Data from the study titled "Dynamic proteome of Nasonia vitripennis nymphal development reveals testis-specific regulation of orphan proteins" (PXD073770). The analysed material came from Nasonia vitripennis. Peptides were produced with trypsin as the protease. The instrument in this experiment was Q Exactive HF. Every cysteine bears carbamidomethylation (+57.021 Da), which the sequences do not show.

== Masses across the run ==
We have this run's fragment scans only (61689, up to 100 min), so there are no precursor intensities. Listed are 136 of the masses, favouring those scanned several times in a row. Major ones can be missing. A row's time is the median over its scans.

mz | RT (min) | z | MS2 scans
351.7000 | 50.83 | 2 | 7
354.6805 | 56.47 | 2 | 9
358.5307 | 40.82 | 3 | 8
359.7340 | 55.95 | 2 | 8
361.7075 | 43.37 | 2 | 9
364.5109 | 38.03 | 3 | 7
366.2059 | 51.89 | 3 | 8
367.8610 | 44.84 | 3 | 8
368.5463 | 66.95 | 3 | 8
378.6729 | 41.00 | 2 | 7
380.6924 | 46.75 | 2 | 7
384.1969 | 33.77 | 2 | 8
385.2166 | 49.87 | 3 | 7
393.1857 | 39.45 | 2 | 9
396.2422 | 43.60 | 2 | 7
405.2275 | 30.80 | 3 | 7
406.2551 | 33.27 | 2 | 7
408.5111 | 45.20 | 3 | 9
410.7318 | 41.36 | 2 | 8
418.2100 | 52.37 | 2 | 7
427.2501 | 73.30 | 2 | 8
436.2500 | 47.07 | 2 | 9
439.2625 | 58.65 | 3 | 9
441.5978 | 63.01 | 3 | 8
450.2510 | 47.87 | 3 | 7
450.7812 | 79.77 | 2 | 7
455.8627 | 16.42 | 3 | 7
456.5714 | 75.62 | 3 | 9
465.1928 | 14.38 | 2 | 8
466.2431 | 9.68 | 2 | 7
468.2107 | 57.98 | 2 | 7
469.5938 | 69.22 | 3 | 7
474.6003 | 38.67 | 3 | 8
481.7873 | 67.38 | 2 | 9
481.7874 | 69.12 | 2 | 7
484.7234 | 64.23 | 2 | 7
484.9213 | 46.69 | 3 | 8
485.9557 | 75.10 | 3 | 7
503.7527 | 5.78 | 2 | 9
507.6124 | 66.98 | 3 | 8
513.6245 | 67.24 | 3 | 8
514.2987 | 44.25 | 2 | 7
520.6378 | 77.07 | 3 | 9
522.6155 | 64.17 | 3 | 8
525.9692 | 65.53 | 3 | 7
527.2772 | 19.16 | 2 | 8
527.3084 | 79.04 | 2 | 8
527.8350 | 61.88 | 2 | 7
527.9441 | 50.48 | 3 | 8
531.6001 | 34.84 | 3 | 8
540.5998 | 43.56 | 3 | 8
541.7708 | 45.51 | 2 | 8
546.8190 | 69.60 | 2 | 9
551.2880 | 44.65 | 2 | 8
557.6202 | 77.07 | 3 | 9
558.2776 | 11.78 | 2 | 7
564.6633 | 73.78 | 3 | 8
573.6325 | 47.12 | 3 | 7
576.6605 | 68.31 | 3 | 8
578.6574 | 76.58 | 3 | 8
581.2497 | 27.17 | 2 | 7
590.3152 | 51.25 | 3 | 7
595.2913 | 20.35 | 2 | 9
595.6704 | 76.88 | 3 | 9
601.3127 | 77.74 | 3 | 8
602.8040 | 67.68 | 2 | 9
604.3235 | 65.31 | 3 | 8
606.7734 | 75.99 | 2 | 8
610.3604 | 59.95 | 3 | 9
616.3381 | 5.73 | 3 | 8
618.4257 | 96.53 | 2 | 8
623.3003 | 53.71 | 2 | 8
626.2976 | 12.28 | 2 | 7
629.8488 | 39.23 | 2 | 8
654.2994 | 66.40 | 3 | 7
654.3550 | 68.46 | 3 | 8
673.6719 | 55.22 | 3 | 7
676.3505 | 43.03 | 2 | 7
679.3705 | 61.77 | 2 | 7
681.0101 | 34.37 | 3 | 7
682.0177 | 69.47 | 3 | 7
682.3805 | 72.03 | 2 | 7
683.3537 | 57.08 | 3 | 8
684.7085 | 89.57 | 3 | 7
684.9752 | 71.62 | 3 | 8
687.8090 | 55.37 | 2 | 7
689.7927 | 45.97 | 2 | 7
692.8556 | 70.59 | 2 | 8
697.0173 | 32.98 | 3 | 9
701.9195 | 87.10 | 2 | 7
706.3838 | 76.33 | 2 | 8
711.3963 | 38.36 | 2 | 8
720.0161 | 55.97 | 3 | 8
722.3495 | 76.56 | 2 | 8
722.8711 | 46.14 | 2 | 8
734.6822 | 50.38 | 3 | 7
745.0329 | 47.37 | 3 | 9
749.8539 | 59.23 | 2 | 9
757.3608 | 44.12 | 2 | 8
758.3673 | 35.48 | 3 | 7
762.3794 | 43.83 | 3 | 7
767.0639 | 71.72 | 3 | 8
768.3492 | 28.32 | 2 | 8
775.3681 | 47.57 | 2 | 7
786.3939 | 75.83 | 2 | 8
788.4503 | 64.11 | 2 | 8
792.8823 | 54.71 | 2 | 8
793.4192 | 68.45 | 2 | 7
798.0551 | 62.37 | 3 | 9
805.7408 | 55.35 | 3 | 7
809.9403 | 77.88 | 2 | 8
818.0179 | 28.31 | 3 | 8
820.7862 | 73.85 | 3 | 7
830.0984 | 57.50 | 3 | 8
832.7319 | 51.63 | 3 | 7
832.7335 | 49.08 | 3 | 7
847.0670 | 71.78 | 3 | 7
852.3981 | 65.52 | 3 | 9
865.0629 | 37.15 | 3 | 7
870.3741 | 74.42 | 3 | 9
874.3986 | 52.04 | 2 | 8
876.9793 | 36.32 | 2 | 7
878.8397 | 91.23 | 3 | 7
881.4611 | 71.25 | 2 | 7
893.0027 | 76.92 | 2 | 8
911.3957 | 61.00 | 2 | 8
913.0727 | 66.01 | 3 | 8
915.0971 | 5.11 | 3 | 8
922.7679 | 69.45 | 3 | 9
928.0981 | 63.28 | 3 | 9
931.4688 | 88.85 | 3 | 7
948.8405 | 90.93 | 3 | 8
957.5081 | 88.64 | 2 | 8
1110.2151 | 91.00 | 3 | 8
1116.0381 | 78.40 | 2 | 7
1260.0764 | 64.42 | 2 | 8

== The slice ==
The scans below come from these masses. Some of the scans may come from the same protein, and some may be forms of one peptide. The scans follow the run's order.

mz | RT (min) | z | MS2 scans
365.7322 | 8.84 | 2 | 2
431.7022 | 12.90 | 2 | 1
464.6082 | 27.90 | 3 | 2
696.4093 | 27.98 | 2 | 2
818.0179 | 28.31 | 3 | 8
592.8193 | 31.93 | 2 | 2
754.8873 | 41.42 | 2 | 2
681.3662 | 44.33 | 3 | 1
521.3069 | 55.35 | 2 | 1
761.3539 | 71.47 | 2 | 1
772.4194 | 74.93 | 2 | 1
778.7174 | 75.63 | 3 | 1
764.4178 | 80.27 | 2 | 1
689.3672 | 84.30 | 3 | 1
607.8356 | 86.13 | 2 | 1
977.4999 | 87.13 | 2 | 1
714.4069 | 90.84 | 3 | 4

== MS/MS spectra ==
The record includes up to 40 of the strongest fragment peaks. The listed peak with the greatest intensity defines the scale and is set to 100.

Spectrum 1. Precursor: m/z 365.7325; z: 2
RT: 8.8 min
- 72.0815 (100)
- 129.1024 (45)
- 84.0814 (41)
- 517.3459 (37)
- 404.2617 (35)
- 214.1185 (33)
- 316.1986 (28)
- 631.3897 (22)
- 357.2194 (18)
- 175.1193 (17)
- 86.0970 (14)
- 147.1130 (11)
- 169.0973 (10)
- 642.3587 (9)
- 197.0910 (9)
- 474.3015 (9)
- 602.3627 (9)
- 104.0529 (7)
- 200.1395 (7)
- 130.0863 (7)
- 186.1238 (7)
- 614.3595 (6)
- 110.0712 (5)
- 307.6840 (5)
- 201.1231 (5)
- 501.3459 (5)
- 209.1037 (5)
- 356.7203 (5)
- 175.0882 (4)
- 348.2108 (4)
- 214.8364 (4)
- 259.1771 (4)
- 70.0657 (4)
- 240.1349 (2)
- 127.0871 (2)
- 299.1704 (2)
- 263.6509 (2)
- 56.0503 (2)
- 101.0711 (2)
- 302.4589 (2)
Peaks accounted for:
175.12	y1 +R
474.30	y4 +SVL
602.36	y6 +AG
200.14	b2 +KA
240.13	b3-NH3
356.72	precursor-H2O++
357.22	precursor-NH3++
72.08	Imm-V
84.08	Imm-K-NH3
86.10	Imm-L/I
Suggested sequence: KAGSVLR
Assignment confidence: 55%
From: Uncharacterized protein (A0A7M7J334), if the peptide is right

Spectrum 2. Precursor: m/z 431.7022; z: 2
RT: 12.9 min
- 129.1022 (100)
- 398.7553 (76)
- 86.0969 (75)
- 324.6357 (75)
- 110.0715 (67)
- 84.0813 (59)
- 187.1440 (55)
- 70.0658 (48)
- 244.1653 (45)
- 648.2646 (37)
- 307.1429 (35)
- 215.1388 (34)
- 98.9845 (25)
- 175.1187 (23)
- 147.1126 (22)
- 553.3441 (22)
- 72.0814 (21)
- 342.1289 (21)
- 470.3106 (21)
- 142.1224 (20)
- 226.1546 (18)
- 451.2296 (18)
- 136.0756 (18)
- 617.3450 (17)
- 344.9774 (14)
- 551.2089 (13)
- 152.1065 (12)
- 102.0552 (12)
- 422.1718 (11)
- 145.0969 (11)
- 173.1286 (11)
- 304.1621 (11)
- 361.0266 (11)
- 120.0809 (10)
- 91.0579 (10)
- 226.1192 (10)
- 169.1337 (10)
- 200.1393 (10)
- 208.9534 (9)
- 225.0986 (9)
Peaks accounted for:
147.11	y1 +K
307.14	y2 +C
422.17	y3 +D
551.21	y4 +E
648.26	y5 +P
324.64	y5++
215.14	b2 +LT
129.10	y1-H2O
187.14	a2
342.13	internal-PED
70.07	Imm-P
84.08	Imm-K-NH3
86.10	Imm-L/I
102.06	Imm-E
Suggested sequence: LTPEDCK
Assignment confidence: 99%
From: Small ribosomal subunit protein uS15 (A0A7M7PYN0)

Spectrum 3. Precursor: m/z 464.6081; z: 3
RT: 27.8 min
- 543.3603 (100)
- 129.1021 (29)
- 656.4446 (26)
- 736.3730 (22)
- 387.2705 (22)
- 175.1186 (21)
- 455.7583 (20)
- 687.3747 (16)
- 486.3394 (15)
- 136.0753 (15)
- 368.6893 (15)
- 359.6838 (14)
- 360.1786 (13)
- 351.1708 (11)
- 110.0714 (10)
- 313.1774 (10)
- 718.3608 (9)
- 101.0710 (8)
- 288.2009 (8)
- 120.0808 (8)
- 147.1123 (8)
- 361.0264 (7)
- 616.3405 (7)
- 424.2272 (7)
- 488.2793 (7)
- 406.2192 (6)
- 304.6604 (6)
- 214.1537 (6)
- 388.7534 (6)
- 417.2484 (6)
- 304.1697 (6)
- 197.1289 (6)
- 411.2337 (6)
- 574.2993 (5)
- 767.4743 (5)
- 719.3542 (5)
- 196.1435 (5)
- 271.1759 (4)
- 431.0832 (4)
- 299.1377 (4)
Peaks accounted for:
175.12	y1 +R
288.20	y2 +L
387.27	y3 +V
486.34	y4 +V
543.36	y5 +G
656.44	y6 +I
424.23	b4
304.66	b6++ +PS
736.37	b7 +Q
368.69	b7++
271.18	y2-NH3
767.47	y7-NH3
406.22	b4-H2O
718.36	b7-H2O
359.68	b7-H2O++
360.18	b7-NH3++
101.07	Imm-Q
110.07	Imm-H
Suggested sequence: KGHTPSQIGVVLR
Assignment confidence: 99%
From: Small ribosomal subunit protein uS15 (A0A7M7PYN0)

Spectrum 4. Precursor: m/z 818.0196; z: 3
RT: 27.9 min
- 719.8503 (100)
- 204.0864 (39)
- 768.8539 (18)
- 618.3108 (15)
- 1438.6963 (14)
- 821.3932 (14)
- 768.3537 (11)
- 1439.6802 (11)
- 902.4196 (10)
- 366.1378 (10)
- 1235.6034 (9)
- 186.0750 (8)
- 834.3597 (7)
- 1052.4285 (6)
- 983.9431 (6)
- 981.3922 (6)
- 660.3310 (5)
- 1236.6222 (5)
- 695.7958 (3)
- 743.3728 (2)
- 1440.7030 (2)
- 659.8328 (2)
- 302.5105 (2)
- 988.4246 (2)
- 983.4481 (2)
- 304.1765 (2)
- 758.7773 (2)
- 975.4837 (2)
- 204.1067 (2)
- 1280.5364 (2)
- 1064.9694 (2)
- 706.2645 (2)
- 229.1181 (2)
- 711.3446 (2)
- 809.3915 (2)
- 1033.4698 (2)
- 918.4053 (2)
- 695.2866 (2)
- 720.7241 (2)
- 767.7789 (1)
Peaks accounted for: no ion series assigned
Suggested sequence: not identified

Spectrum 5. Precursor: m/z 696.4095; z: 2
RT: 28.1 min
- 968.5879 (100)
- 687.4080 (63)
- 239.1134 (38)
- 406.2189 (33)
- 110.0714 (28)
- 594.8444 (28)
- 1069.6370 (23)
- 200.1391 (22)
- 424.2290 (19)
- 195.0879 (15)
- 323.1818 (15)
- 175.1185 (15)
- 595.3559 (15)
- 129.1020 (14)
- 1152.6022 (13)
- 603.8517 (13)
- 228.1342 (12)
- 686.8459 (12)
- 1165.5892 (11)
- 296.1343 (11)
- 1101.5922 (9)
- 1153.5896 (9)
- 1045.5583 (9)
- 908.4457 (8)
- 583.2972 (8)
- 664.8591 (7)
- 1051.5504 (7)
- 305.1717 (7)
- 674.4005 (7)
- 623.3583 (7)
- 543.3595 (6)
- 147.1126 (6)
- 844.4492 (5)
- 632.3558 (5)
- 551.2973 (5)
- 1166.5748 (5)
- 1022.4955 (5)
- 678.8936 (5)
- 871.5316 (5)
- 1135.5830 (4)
The same neutral mass as scan 3, in a different charge state and at about the same time. Shared peaks include that scan's b4, y1 and y5.
Peaks accounted for:
175.12	y1 +R
543.36	y5
871.53	y8 +SQI
968.59	y9 +P
1069.64	y10 +T
603.85	y11++ +H
632.36	y12++ +G
323.18	b3 +KGH
424.23	b4 +T
594.84	y11-H2O++
623.36	y12-H2O++
305.17	b3-H2O
406.22	b4-H2O
687.41	precursor-H2O++
195.09	internal-GH
239.11	internal-HT
296.13	internal-GHT
110.07	Imm-H
Suggested sequence: KGHTPSQIGVVLR
Assignment confidence: 99%
From: Small ribosomal subunit protein uS15 (A0A7M7PYN0)

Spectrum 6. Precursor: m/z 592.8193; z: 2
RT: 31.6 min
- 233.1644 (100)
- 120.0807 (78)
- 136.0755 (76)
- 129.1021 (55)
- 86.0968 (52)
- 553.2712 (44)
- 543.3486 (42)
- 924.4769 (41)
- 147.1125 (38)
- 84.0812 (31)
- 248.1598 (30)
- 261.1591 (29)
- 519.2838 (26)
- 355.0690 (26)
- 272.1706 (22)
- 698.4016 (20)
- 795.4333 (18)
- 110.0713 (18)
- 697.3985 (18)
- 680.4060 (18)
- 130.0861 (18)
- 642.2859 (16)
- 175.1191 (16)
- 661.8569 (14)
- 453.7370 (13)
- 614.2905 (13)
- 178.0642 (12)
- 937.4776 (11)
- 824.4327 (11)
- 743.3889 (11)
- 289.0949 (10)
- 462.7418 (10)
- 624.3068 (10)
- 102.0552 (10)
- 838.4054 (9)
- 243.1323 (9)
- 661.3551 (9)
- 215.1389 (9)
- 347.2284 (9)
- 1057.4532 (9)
Peaks accounted for:
147.11	y1 +K
248.16	y2 +T
347.23	y3 +V
543.35	y5 +PV
680.41	y6 +H
795.43	y7 +D
924.48	y8 +E
462.74	y8++
519.28	y9++ +L
261.16	b2 +FL
642.29	b5 +EDH
838.41	b7 +PV
937.48	b8 +V
129.10	y1-H2O
130.09	y1-NH3
453.74	y8-H2O++
233.16	a2
614.29	a5
215.14	internal-LE-CO
243.13	internal-LE
84.08	Imm-K-NH3
86.10	Imm-L/I
102.06	Imm-E
110.07	Imm-H
120.08	Imm-F
Suggested sequence: FLEDHPVVTK
Assignment confidence: 99%
From: cystathionine gamma-lyase (100116486, A0A7M7G3L7)

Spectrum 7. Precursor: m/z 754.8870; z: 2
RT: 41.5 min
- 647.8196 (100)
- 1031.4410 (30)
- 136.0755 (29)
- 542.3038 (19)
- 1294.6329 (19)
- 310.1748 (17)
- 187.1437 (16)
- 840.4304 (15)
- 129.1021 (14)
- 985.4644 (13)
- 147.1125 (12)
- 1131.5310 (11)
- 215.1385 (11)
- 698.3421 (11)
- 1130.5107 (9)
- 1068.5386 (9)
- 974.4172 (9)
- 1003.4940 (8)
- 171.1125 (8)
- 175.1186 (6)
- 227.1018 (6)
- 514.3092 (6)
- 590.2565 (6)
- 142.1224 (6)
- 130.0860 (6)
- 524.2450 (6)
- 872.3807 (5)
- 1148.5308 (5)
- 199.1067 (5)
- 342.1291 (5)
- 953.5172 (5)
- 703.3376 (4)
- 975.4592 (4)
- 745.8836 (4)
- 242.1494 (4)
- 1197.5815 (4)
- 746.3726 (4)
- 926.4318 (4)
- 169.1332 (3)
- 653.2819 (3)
Relative to scan 2, this peptide measures about 646.37 Da heavier. Shared peaks include that scan's b2 and y1. Moved by the same mass, divided by the ion's charge: scan 2's y2 to 953.52 (y7 here), y3 to 1068.54 (y8 here), y4 to 1197.58 (y9 here), y5 to 1294.63 (y10 here), y5++ to 647.82 (y10++ here).
Peaks accounted for:
147.11	y1 +K
310.17	y2 +Y
953.52	y7
1068.54	y8 +D
1197.58	y9 +E
1294.63	y10 +P
647.82	y10++
698.34	y11++ +T
215.14	b2 +LT
129.10	y1-H2O
130.09	y1-NH3
187.14	a2
745.88	precursor-H2O++
746.37	precursor-NH3++
171.11	internal-TP-CO
199.11	internal-TP
227.10	internal-PE
342.13	internal-PED
136.08	Imm-Y
Suggested sequence: LTPEDCKELIYK
Assignment confidence: 99%
From: Small ribosomal subunit protein uS15 (A0A7M7PYN0)

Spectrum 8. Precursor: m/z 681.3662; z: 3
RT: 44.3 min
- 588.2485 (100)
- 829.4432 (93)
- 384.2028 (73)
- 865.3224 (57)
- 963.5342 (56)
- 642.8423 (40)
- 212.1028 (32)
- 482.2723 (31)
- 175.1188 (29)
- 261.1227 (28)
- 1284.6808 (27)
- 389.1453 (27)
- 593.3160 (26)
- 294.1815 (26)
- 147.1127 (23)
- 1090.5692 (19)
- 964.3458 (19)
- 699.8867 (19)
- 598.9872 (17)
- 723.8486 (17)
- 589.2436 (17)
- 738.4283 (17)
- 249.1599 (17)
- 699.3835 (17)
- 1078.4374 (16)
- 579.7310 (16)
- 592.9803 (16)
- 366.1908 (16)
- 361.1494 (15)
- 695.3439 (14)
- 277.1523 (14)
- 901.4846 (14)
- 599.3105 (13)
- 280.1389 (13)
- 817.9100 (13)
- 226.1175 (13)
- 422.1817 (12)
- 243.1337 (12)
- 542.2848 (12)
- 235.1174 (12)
Peaks accounted for:
175.12	y1 +R
738.43	y6
963.53	y8 +PQ
482.27	y8++
1284.68	y11 +PSH
642.84	y11++
699.38	y12++ +L
829.44	y14++ +PY
598.99	y15+++ +H
384.20	b3 +VFH
542.28	y9-NH3++
366.19	b3-H2O
699.89	y12++ isotope
Suggested sequence: VFHPYLPSHPQHELALR selected as M+1
Assignment confidence: 90%
From: cystathionine gamma-lyase (100116486, A0A7M7G3L7)

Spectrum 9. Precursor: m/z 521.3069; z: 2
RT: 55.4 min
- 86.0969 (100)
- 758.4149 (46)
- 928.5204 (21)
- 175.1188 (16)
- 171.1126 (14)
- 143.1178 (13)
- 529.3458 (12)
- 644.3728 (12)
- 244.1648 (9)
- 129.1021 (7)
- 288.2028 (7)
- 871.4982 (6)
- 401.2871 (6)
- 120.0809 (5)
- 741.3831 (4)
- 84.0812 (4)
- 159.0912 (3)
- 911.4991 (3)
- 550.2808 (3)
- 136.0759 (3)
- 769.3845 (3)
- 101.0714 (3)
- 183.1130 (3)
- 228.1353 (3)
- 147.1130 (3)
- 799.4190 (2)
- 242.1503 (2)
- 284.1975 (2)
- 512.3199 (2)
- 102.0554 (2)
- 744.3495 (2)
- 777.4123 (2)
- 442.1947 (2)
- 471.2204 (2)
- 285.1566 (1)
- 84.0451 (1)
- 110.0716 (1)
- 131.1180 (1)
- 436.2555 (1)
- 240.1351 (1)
Peaks accounted for:
175.12	y1 +R
288.20	y2 +I
401.29	y3 +L
529.35	y4 +Q
644.37	y5 +D
758.41	y6 +N
871.50	y7 +I
436.26	y7++
928.52	y8 +G
171.11	b2 +LG
284.20	b3 +I
512.32	y4-NH3
741.38	y6-NH3
911.50	y8-NH3
143.12	a2
228.14	internal-IN
242.15	internal-QL
285.16	internal-GIN
471.22	internal-INDQ
84.05	Imm-Q-NH3
86.10	Imm-L/I
101.07	Imm-Q
Suggested sequence: LGINDQLIR
Assignment confidence: 99%
From: cystathionine gamma-lyase (100116486, A0A7M7G3L7)

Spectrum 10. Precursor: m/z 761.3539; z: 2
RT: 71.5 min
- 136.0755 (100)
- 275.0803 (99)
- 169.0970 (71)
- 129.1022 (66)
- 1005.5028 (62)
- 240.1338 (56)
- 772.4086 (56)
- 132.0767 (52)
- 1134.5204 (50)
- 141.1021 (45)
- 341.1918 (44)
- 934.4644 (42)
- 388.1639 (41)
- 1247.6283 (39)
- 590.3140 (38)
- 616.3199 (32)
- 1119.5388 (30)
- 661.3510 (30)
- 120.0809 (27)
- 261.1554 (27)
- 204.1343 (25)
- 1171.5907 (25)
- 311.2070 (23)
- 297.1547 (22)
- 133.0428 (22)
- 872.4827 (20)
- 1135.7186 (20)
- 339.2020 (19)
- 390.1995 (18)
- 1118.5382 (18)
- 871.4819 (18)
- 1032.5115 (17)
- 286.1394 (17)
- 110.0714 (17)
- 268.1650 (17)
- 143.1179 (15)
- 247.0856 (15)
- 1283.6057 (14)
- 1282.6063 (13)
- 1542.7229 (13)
Peaks accounted for:
204.13	y2 +GK
261.16	y3 +G
390.20	y4 +E
590.31	y6 +SL
661.35	y7 +A
934.46	y9 +CL
1005.50	y10 +A
1247.63	y12 +LE
275.08	b2 +NC
388.16	b3 +L
129.10	y1-H2O
247.09	a2
133.04	Imm-C(cam)
Suggested sequence: NCLEACLASLEGGK
Assignment confidence: 99%
From: cystathionine gamma-lyase (100116486, A0A7M7G3L7)

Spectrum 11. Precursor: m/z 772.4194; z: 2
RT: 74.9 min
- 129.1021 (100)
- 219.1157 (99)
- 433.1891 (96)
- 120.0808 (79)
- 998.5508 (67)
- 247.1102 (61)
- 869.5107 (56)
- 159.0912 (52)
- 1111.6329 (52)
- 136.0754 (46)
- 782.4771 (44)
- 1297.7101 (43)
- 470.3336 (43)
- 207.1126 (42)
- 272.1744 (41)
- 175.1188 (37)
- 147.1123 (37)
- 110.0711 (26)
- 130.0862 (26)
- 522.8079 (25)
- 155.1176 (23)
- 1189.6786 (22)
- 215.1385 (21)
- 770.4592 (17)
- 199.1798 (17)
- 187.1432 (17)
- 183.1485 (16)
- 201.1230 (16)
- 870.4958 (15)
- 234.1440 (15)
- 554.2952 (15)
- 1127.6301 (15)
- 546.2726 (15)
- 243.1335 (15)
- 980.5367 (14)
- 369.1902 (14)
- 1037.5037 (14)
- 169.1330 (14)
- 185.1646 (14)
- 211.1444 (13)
Peaks accounted for:
147.11	y1 +K
470.33	y4 +PLL
782.48	y7 +PTN
869.51	y8 +S
998.55	y9 +E
1111.63	y10 +I
1297.71	y11 +W
247.11	b2 +M[+15.9949]V
433.19	b3 +W
546.27	b4 +I
129.10	y1-H2O
130.09	y1-NH3
980.54	y9-H2O
369.19	b3-CH4SO
219.12	a2
183.15	internal-PL-CO
211.14	internal-PL
215.14	internal-IE-CO
243.13	internal-IE
159.09	Imm-W
Suggested sequence: M[+15.9949]VWIESPTNPLLK
Assignment confidence: 90%
From: cystathionine gamma-lyase (100116486, A0A7M7G3L7)

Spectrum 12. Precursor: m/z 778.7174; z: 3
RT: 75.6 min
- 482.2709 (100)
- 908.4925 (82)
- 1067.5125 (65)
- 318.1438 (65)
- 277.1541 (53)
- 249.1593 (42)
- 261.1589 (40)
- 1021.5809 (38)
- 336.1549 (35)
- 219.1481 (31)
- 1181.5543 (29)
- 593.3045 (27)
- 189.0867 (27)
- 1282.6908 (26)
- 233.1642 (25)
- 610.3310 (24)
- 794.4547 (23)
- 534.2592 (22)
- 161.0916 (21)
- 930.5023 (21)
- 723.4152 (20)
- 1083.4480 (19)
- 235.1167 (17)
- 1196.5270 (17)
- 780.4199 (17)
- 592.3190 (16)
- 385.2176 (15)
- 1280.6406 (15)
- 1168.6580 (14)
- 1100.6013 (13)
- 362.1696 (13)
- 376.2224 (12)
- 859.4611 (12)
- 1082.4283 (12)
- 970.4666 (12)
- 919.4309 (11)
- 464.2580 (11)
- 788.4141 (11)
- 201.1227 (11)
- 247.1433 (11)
Peaks accounted for:
385.22	y3 +HTK
482.27	y4 +P
610.33	y5 +Q
723.42	y6 +I
794.45	y7 +A
908.49	y8 +N
1021.58	y9 +I
1168.66	y10 +F
1282.69	y11 +N
189.09	b2 +TS
336.15	b3 +F
464.26	y4-H2O
592.32	y5-H2O
593.30	y5-NH3
318.14	b3-H2O
161.09	a2
219.15	internal-FV-CO
233.16	internal-FI-CO
235.12	internal-PH
247.14	internal-FV
261.16	internal-FI
362.17	internal-FVD
Suggested sequence: TSFVDASNTENFINAIQPHTK
Assignment confidence: 99%
From: cystathionine gamma-lyase (100116486, A0A7M7G3L7)

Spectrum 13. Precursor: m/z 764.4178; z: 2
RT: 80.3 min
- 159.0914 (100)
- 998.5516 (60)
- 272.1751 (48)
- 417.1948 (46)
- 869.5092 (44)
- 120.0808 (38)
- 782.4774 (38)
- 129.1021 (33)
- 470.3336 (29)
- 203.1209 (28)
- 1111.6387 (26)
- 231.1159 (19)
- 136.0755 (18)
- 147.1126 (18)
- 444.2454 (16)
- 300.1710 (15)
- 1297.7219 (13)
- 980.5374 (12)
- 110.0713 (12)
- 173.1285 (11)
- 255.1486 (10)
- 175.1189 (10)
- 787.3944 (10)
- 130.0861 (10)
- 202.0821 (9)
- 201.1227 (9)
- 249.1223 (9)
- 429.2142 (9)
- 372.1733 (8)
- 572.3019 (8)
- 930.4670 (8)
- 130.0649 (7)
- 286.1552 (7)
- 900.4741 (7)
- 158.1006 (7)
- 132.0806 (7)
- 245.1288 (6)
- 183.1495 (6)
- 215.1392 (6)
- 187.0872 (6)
Against scan 11, the neutral mass is about 16.00 Da lighter. Shared peaks include that scan's y1, y4, y7, y8, y9, y10 and y11. Shifted by that mass: scan 11's b3 to 417.19.
Peaks accounted for:
147.11	y1 +K
470.33	y4 +PLL
782.48	y7 +PTN
869.51	y8 +S
998.55	y9 +E
1111.64	y10 +I
1297.72	y11 +W
231.12	b2 +MV
417.19	b3 +W
129.10	y1-H2O
130.09	y1-NH3
980.54	y9-H2O
203.12	a2
272.18	internal-WI-CO
286.16	internal-VW
300.17	internal-WI
429.21	internal-WIE
159.09	Imm-W
Suggested sequence: MVWIESPTNPLLK
Assignment confidence: 99%
From: cystathionine gamma-lyase (100116486, A0A7M7G3L7)

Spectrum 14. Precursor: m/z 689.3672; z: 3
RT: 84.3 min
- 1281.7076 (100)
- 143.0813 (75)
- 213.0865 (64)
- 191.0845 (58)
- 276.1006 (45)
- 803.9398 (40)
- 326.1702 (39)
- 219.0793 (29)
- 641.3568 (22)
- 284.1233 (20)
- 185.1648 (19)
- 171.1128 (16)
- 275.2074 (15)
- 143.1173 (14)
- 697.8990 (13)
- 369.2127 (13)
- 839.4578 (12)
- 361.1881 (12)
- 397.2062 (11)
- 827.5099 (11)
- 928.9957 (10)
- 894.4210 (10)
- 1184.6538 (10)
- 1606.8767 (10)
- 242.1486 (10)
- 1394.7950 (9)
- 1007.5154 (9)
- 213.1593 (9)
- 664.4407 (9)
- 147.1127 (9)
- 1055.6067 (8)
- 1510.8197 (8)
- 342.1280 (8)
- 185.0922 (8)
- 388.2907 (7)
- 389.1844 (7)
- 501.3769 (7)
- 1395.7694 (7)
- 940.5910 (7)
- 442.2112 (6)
Peaks accounted for:
147.11	y1 +K
275.21	y2 +K
388.29	y3 +I
501.38	y4 +L
664.44	y5 +Y
827.51	y6 +Y
940.59	y7 +L
1055.61	y8 +D
1184.65	y9 +E
1281.71	y10 +P
641.36	y10++
1394.80	y11 +L
697.90	y11++
1606.88	y13 +PD
803.94	y13++
839.46	y14++ +A
219.08	b2 +SM
276.10	b3 +G
389.18	b4 +L
442.21	b5-H2O
191.08	a2
361.19	a4
143.12	internal-GL-CO
171.11	internal-GL
185.09	internal-PD-CO
213.09	internal-PD
242.15	internal-GLA
284.12	internal-APD
326.17	internal-PDL
342.13	internal-PED
397.21	internal-LAPD
Suggested sequence: SMGLAPDLPEDLYYLIKK
Assignment confidence: 99%
From: Small ribosomal subunit protein uS15 (A0A7M7PYN0)

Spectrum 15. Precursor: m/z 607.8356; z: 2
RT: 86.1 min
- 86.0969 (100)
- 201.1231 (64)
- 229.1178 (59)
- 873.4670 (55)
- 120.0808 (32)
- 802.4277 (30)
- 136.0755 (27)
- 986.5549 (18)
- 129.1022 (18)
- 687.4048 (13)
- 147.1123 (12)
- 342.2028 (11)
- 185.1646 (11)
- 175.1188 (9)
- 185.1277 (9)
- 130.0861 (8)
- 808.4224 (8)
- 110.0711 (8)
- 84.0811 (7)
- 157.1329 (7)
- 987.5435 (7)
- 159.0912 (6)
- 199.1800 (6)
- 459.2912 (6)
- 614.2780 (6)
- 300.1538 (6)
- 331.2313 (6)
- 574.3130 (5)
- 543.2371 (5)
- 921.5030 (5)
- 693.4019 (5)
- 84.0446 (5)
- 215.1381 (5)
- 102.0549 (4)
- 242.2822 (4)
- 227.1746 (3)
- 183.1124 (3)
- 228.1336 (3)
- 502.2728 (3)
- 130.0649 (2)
Peaks accounted for:
147.11	y1 +K
331.23	y3 +AL
459.29	y4 +Q
574.31	y5 +D
687.40	y6 +L
802.43	y7 +D
873.47	y8 +A
986.55	y9 +I
229.12	b2 +DL
342.20	b3 +I
129.10	y1-H2O
130.09	y1-NH3
201.12	a2
157.13	internal-IA-CO
185.13	internal-IA
199.18	internal-LI-CO
227.17	internal-LI
300.15	internal-IAD
84.04	Imm-Q-NH3
84.08	Imm-K-NH3
86.10	Imm-L/I
Suggested sequence: DLIADLDQALK
Assignment confidence: 99%
From: cystathionine gamma-lyase (100116486, A0A7M7G3L7)

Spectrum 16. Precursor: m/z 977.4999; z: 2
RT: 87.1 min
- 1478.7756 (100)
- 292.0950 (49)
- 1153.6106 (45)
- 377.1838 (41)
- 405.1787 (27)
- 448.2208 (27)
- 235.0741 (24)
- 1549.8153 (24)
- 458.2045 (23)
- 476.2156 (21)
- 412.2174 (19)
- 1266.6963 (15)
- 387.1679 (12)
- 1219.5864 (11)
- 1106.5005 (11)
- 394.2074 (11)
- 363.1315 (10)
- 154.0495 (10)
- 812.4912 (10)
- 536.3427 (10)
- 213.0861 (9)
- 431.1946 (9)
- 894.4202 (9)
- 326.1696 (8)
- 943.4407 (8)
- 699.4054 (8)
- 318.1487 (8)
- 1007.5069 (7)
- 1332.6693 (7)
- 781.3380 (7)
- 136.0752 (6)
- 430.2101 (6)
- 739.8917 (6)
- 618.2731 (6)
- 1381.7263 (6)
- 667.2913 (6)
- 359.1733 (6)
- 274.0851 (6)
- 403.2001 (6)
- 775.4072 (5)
Peaks accounted for:
536.34	y4
699.41	y5 +Y
812.49	y6 +L
1153.61	y9 +PED
1266.70	y10 +L
1381.73	y11 +D
1478.78	y12 +P
739.89	y12++
1549.82	y13 +A
775.41	y13++
235.07	b2 +SM[+15.9949]
292.10	b3 +G
405.18	b4 +L
476.22	b5 +A
274.09	b3-H2O
387.17	b4-H2O
412.22	b5-CH4SO
458.20	b5-H2O
377.18	a4
448.22	a5
213.09	internal-PD
318.15	internal-M[+15.9949]GL
326.17	internal-PDL
618.27	internal-PEDLY
667.29	internal-PDLPED
781.34	internal-PEDLYY
136.08	Imm-Y
Suggested sequence: SM[+15.9949]GLAPDLPEDLYYLIK
Assignment confidence: 99%
From: Small ribosomal subunit protein uS15 (A0A7M7PYN0)

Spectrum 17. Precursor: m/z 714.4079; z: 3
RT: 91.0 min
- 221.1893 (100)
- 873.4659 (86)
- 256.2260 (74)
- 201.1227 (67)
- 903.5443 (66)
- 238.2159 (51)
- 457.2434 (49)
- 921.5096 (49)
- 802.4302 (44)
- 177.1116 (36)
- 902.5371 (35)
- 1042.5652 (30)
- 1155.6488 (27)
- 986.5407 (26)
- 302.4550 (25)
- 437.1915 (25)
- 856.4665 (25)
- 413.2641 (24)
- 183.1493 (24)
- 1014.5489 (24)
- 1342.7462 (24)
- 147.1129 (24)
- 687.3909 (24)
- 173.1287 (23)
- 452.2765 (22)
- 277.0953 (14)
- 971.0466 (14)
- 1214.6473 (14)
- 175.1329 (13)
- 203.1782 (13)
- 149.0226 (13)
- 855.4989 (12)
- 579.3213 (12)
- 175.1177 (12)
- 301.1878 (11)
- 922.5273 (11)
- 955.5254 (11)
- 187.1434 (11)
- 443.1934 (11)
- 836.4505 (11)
Compared with scan 15, the neutral mass is about 926.55 Da heavier. Shared peaks include that scan's y1, y6, y7, y8 and y9. Moved by the same mass: that scan's b2 to 1155.65 (b11 here).
Peaks accounted for:
147.11	y1 +K
687.39	y6
802.43	y7 +D
873.47	y8 +A
986.54	y9 +I
1214.65	y11 +DL
1342.75	y12 +K
836.45	y15++ +ETV
921.51	y17++ +GI
971.05	y18++ +V
1014.55	y19++ +S
201.12	b2 +LS
1042.57	b10
1155.65	b11 +L
452.28	b5-H2O
173.13	a2
Suggested sequence: LSVGIETVKDLIADLDQALK
Assignment confidence: 99%
From: cystathionine gamma-lyase (100116486, A0A7M7G3L7)

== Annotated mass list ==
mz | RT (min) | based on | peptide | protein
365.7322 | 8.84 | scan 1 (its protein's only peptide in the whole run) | KAGSVLR (uncertain) | Uncharacterized protein (A0A7M7J334), if the peptide is right (rests on one peptide)
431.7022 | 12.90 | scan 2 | LTPEDCK | Small ribosomal subunit protein uS15 (A0A7M7PYN0)
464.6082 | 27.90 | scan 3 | KGHTPSQIGVVLR | Small ribosomal subunit protein uS15 (A0A7M7PYN0)
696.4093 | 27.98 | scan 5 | KGHTPSQIGVVLR | Small ribosomal subunit protein uS15 (A0A7M7PYN0)
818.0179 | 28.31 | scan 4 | not assigned | -
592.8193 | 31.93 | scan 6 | FLEDHPVVTK | cystathionine gamma-lyase (A0A7M7G3L7)
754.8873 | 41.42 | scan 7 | LTPEDCKELIYK | Small ribosomal subunit protein uS15 (A0A7M7PYN0)
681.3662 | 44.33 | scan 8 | VFHPYLPSHPQHELALR selected as M+1 | cystathionine gamma-lyase (A0A7M7G3L7)
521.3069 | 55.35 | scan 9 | LGINDQLIR | cystathionine gamma-lyase (A0A7M7G3L7)
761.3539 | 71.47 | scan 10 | NCLEACLASLEGGK | cystathionine gamma-lyase (A0A7M7G3L7)
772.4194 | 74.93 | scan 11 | M[+15.9949]VWIESPTNPLLK | cystathionine gamma-lyase (A0A7M7G3L7)
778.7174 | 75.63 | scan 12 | TSFVDASNTENFINAIQPHTK | cystathionine gamma-lyase (A0A7M7G3L7)
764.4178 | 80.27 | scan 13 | MVWIESPTNPLLK | cystathionine gamma-lyase (A0A7M7G3L7)
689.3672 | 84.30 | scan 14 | SMGLAPDLPEDLYYLIKK | Small ribosomal subunit protein uS15 (A0A7M7PYN0)
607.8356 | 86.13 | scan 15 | DLIADLDQALK | cystathionine gamma-lyase (A0A7M7G3L7)
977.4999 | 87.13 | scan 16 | SM[+15.9949]GLAPDLPEDLYYLIK | Small ribosomal subunit protein uS15 (A0A7M7PYN0)
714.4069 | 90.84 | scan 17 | LSVGIETVKDLIADLDQALK | cystathionine gamma-lyase (A0A7M7G3L7)

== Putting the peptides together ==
- Scans 2, 3, 5, 7, 14 and 16: 5 peptides of Small ribosomal subunit protein uS15 (A0A7M7PYN0). These scans cover residues 28-39, 43-55 and 77-94 of its 151 residues.
- Scans 6, 8, 9, 10, 11, 12, 13, 15 and 17: 8 peptides of cystathionine gamma-lyase (100116486, A0A7M7G3L7). These scans cover residues 60-73, 123-156, 271-297 and 356-384 of its 388 residues.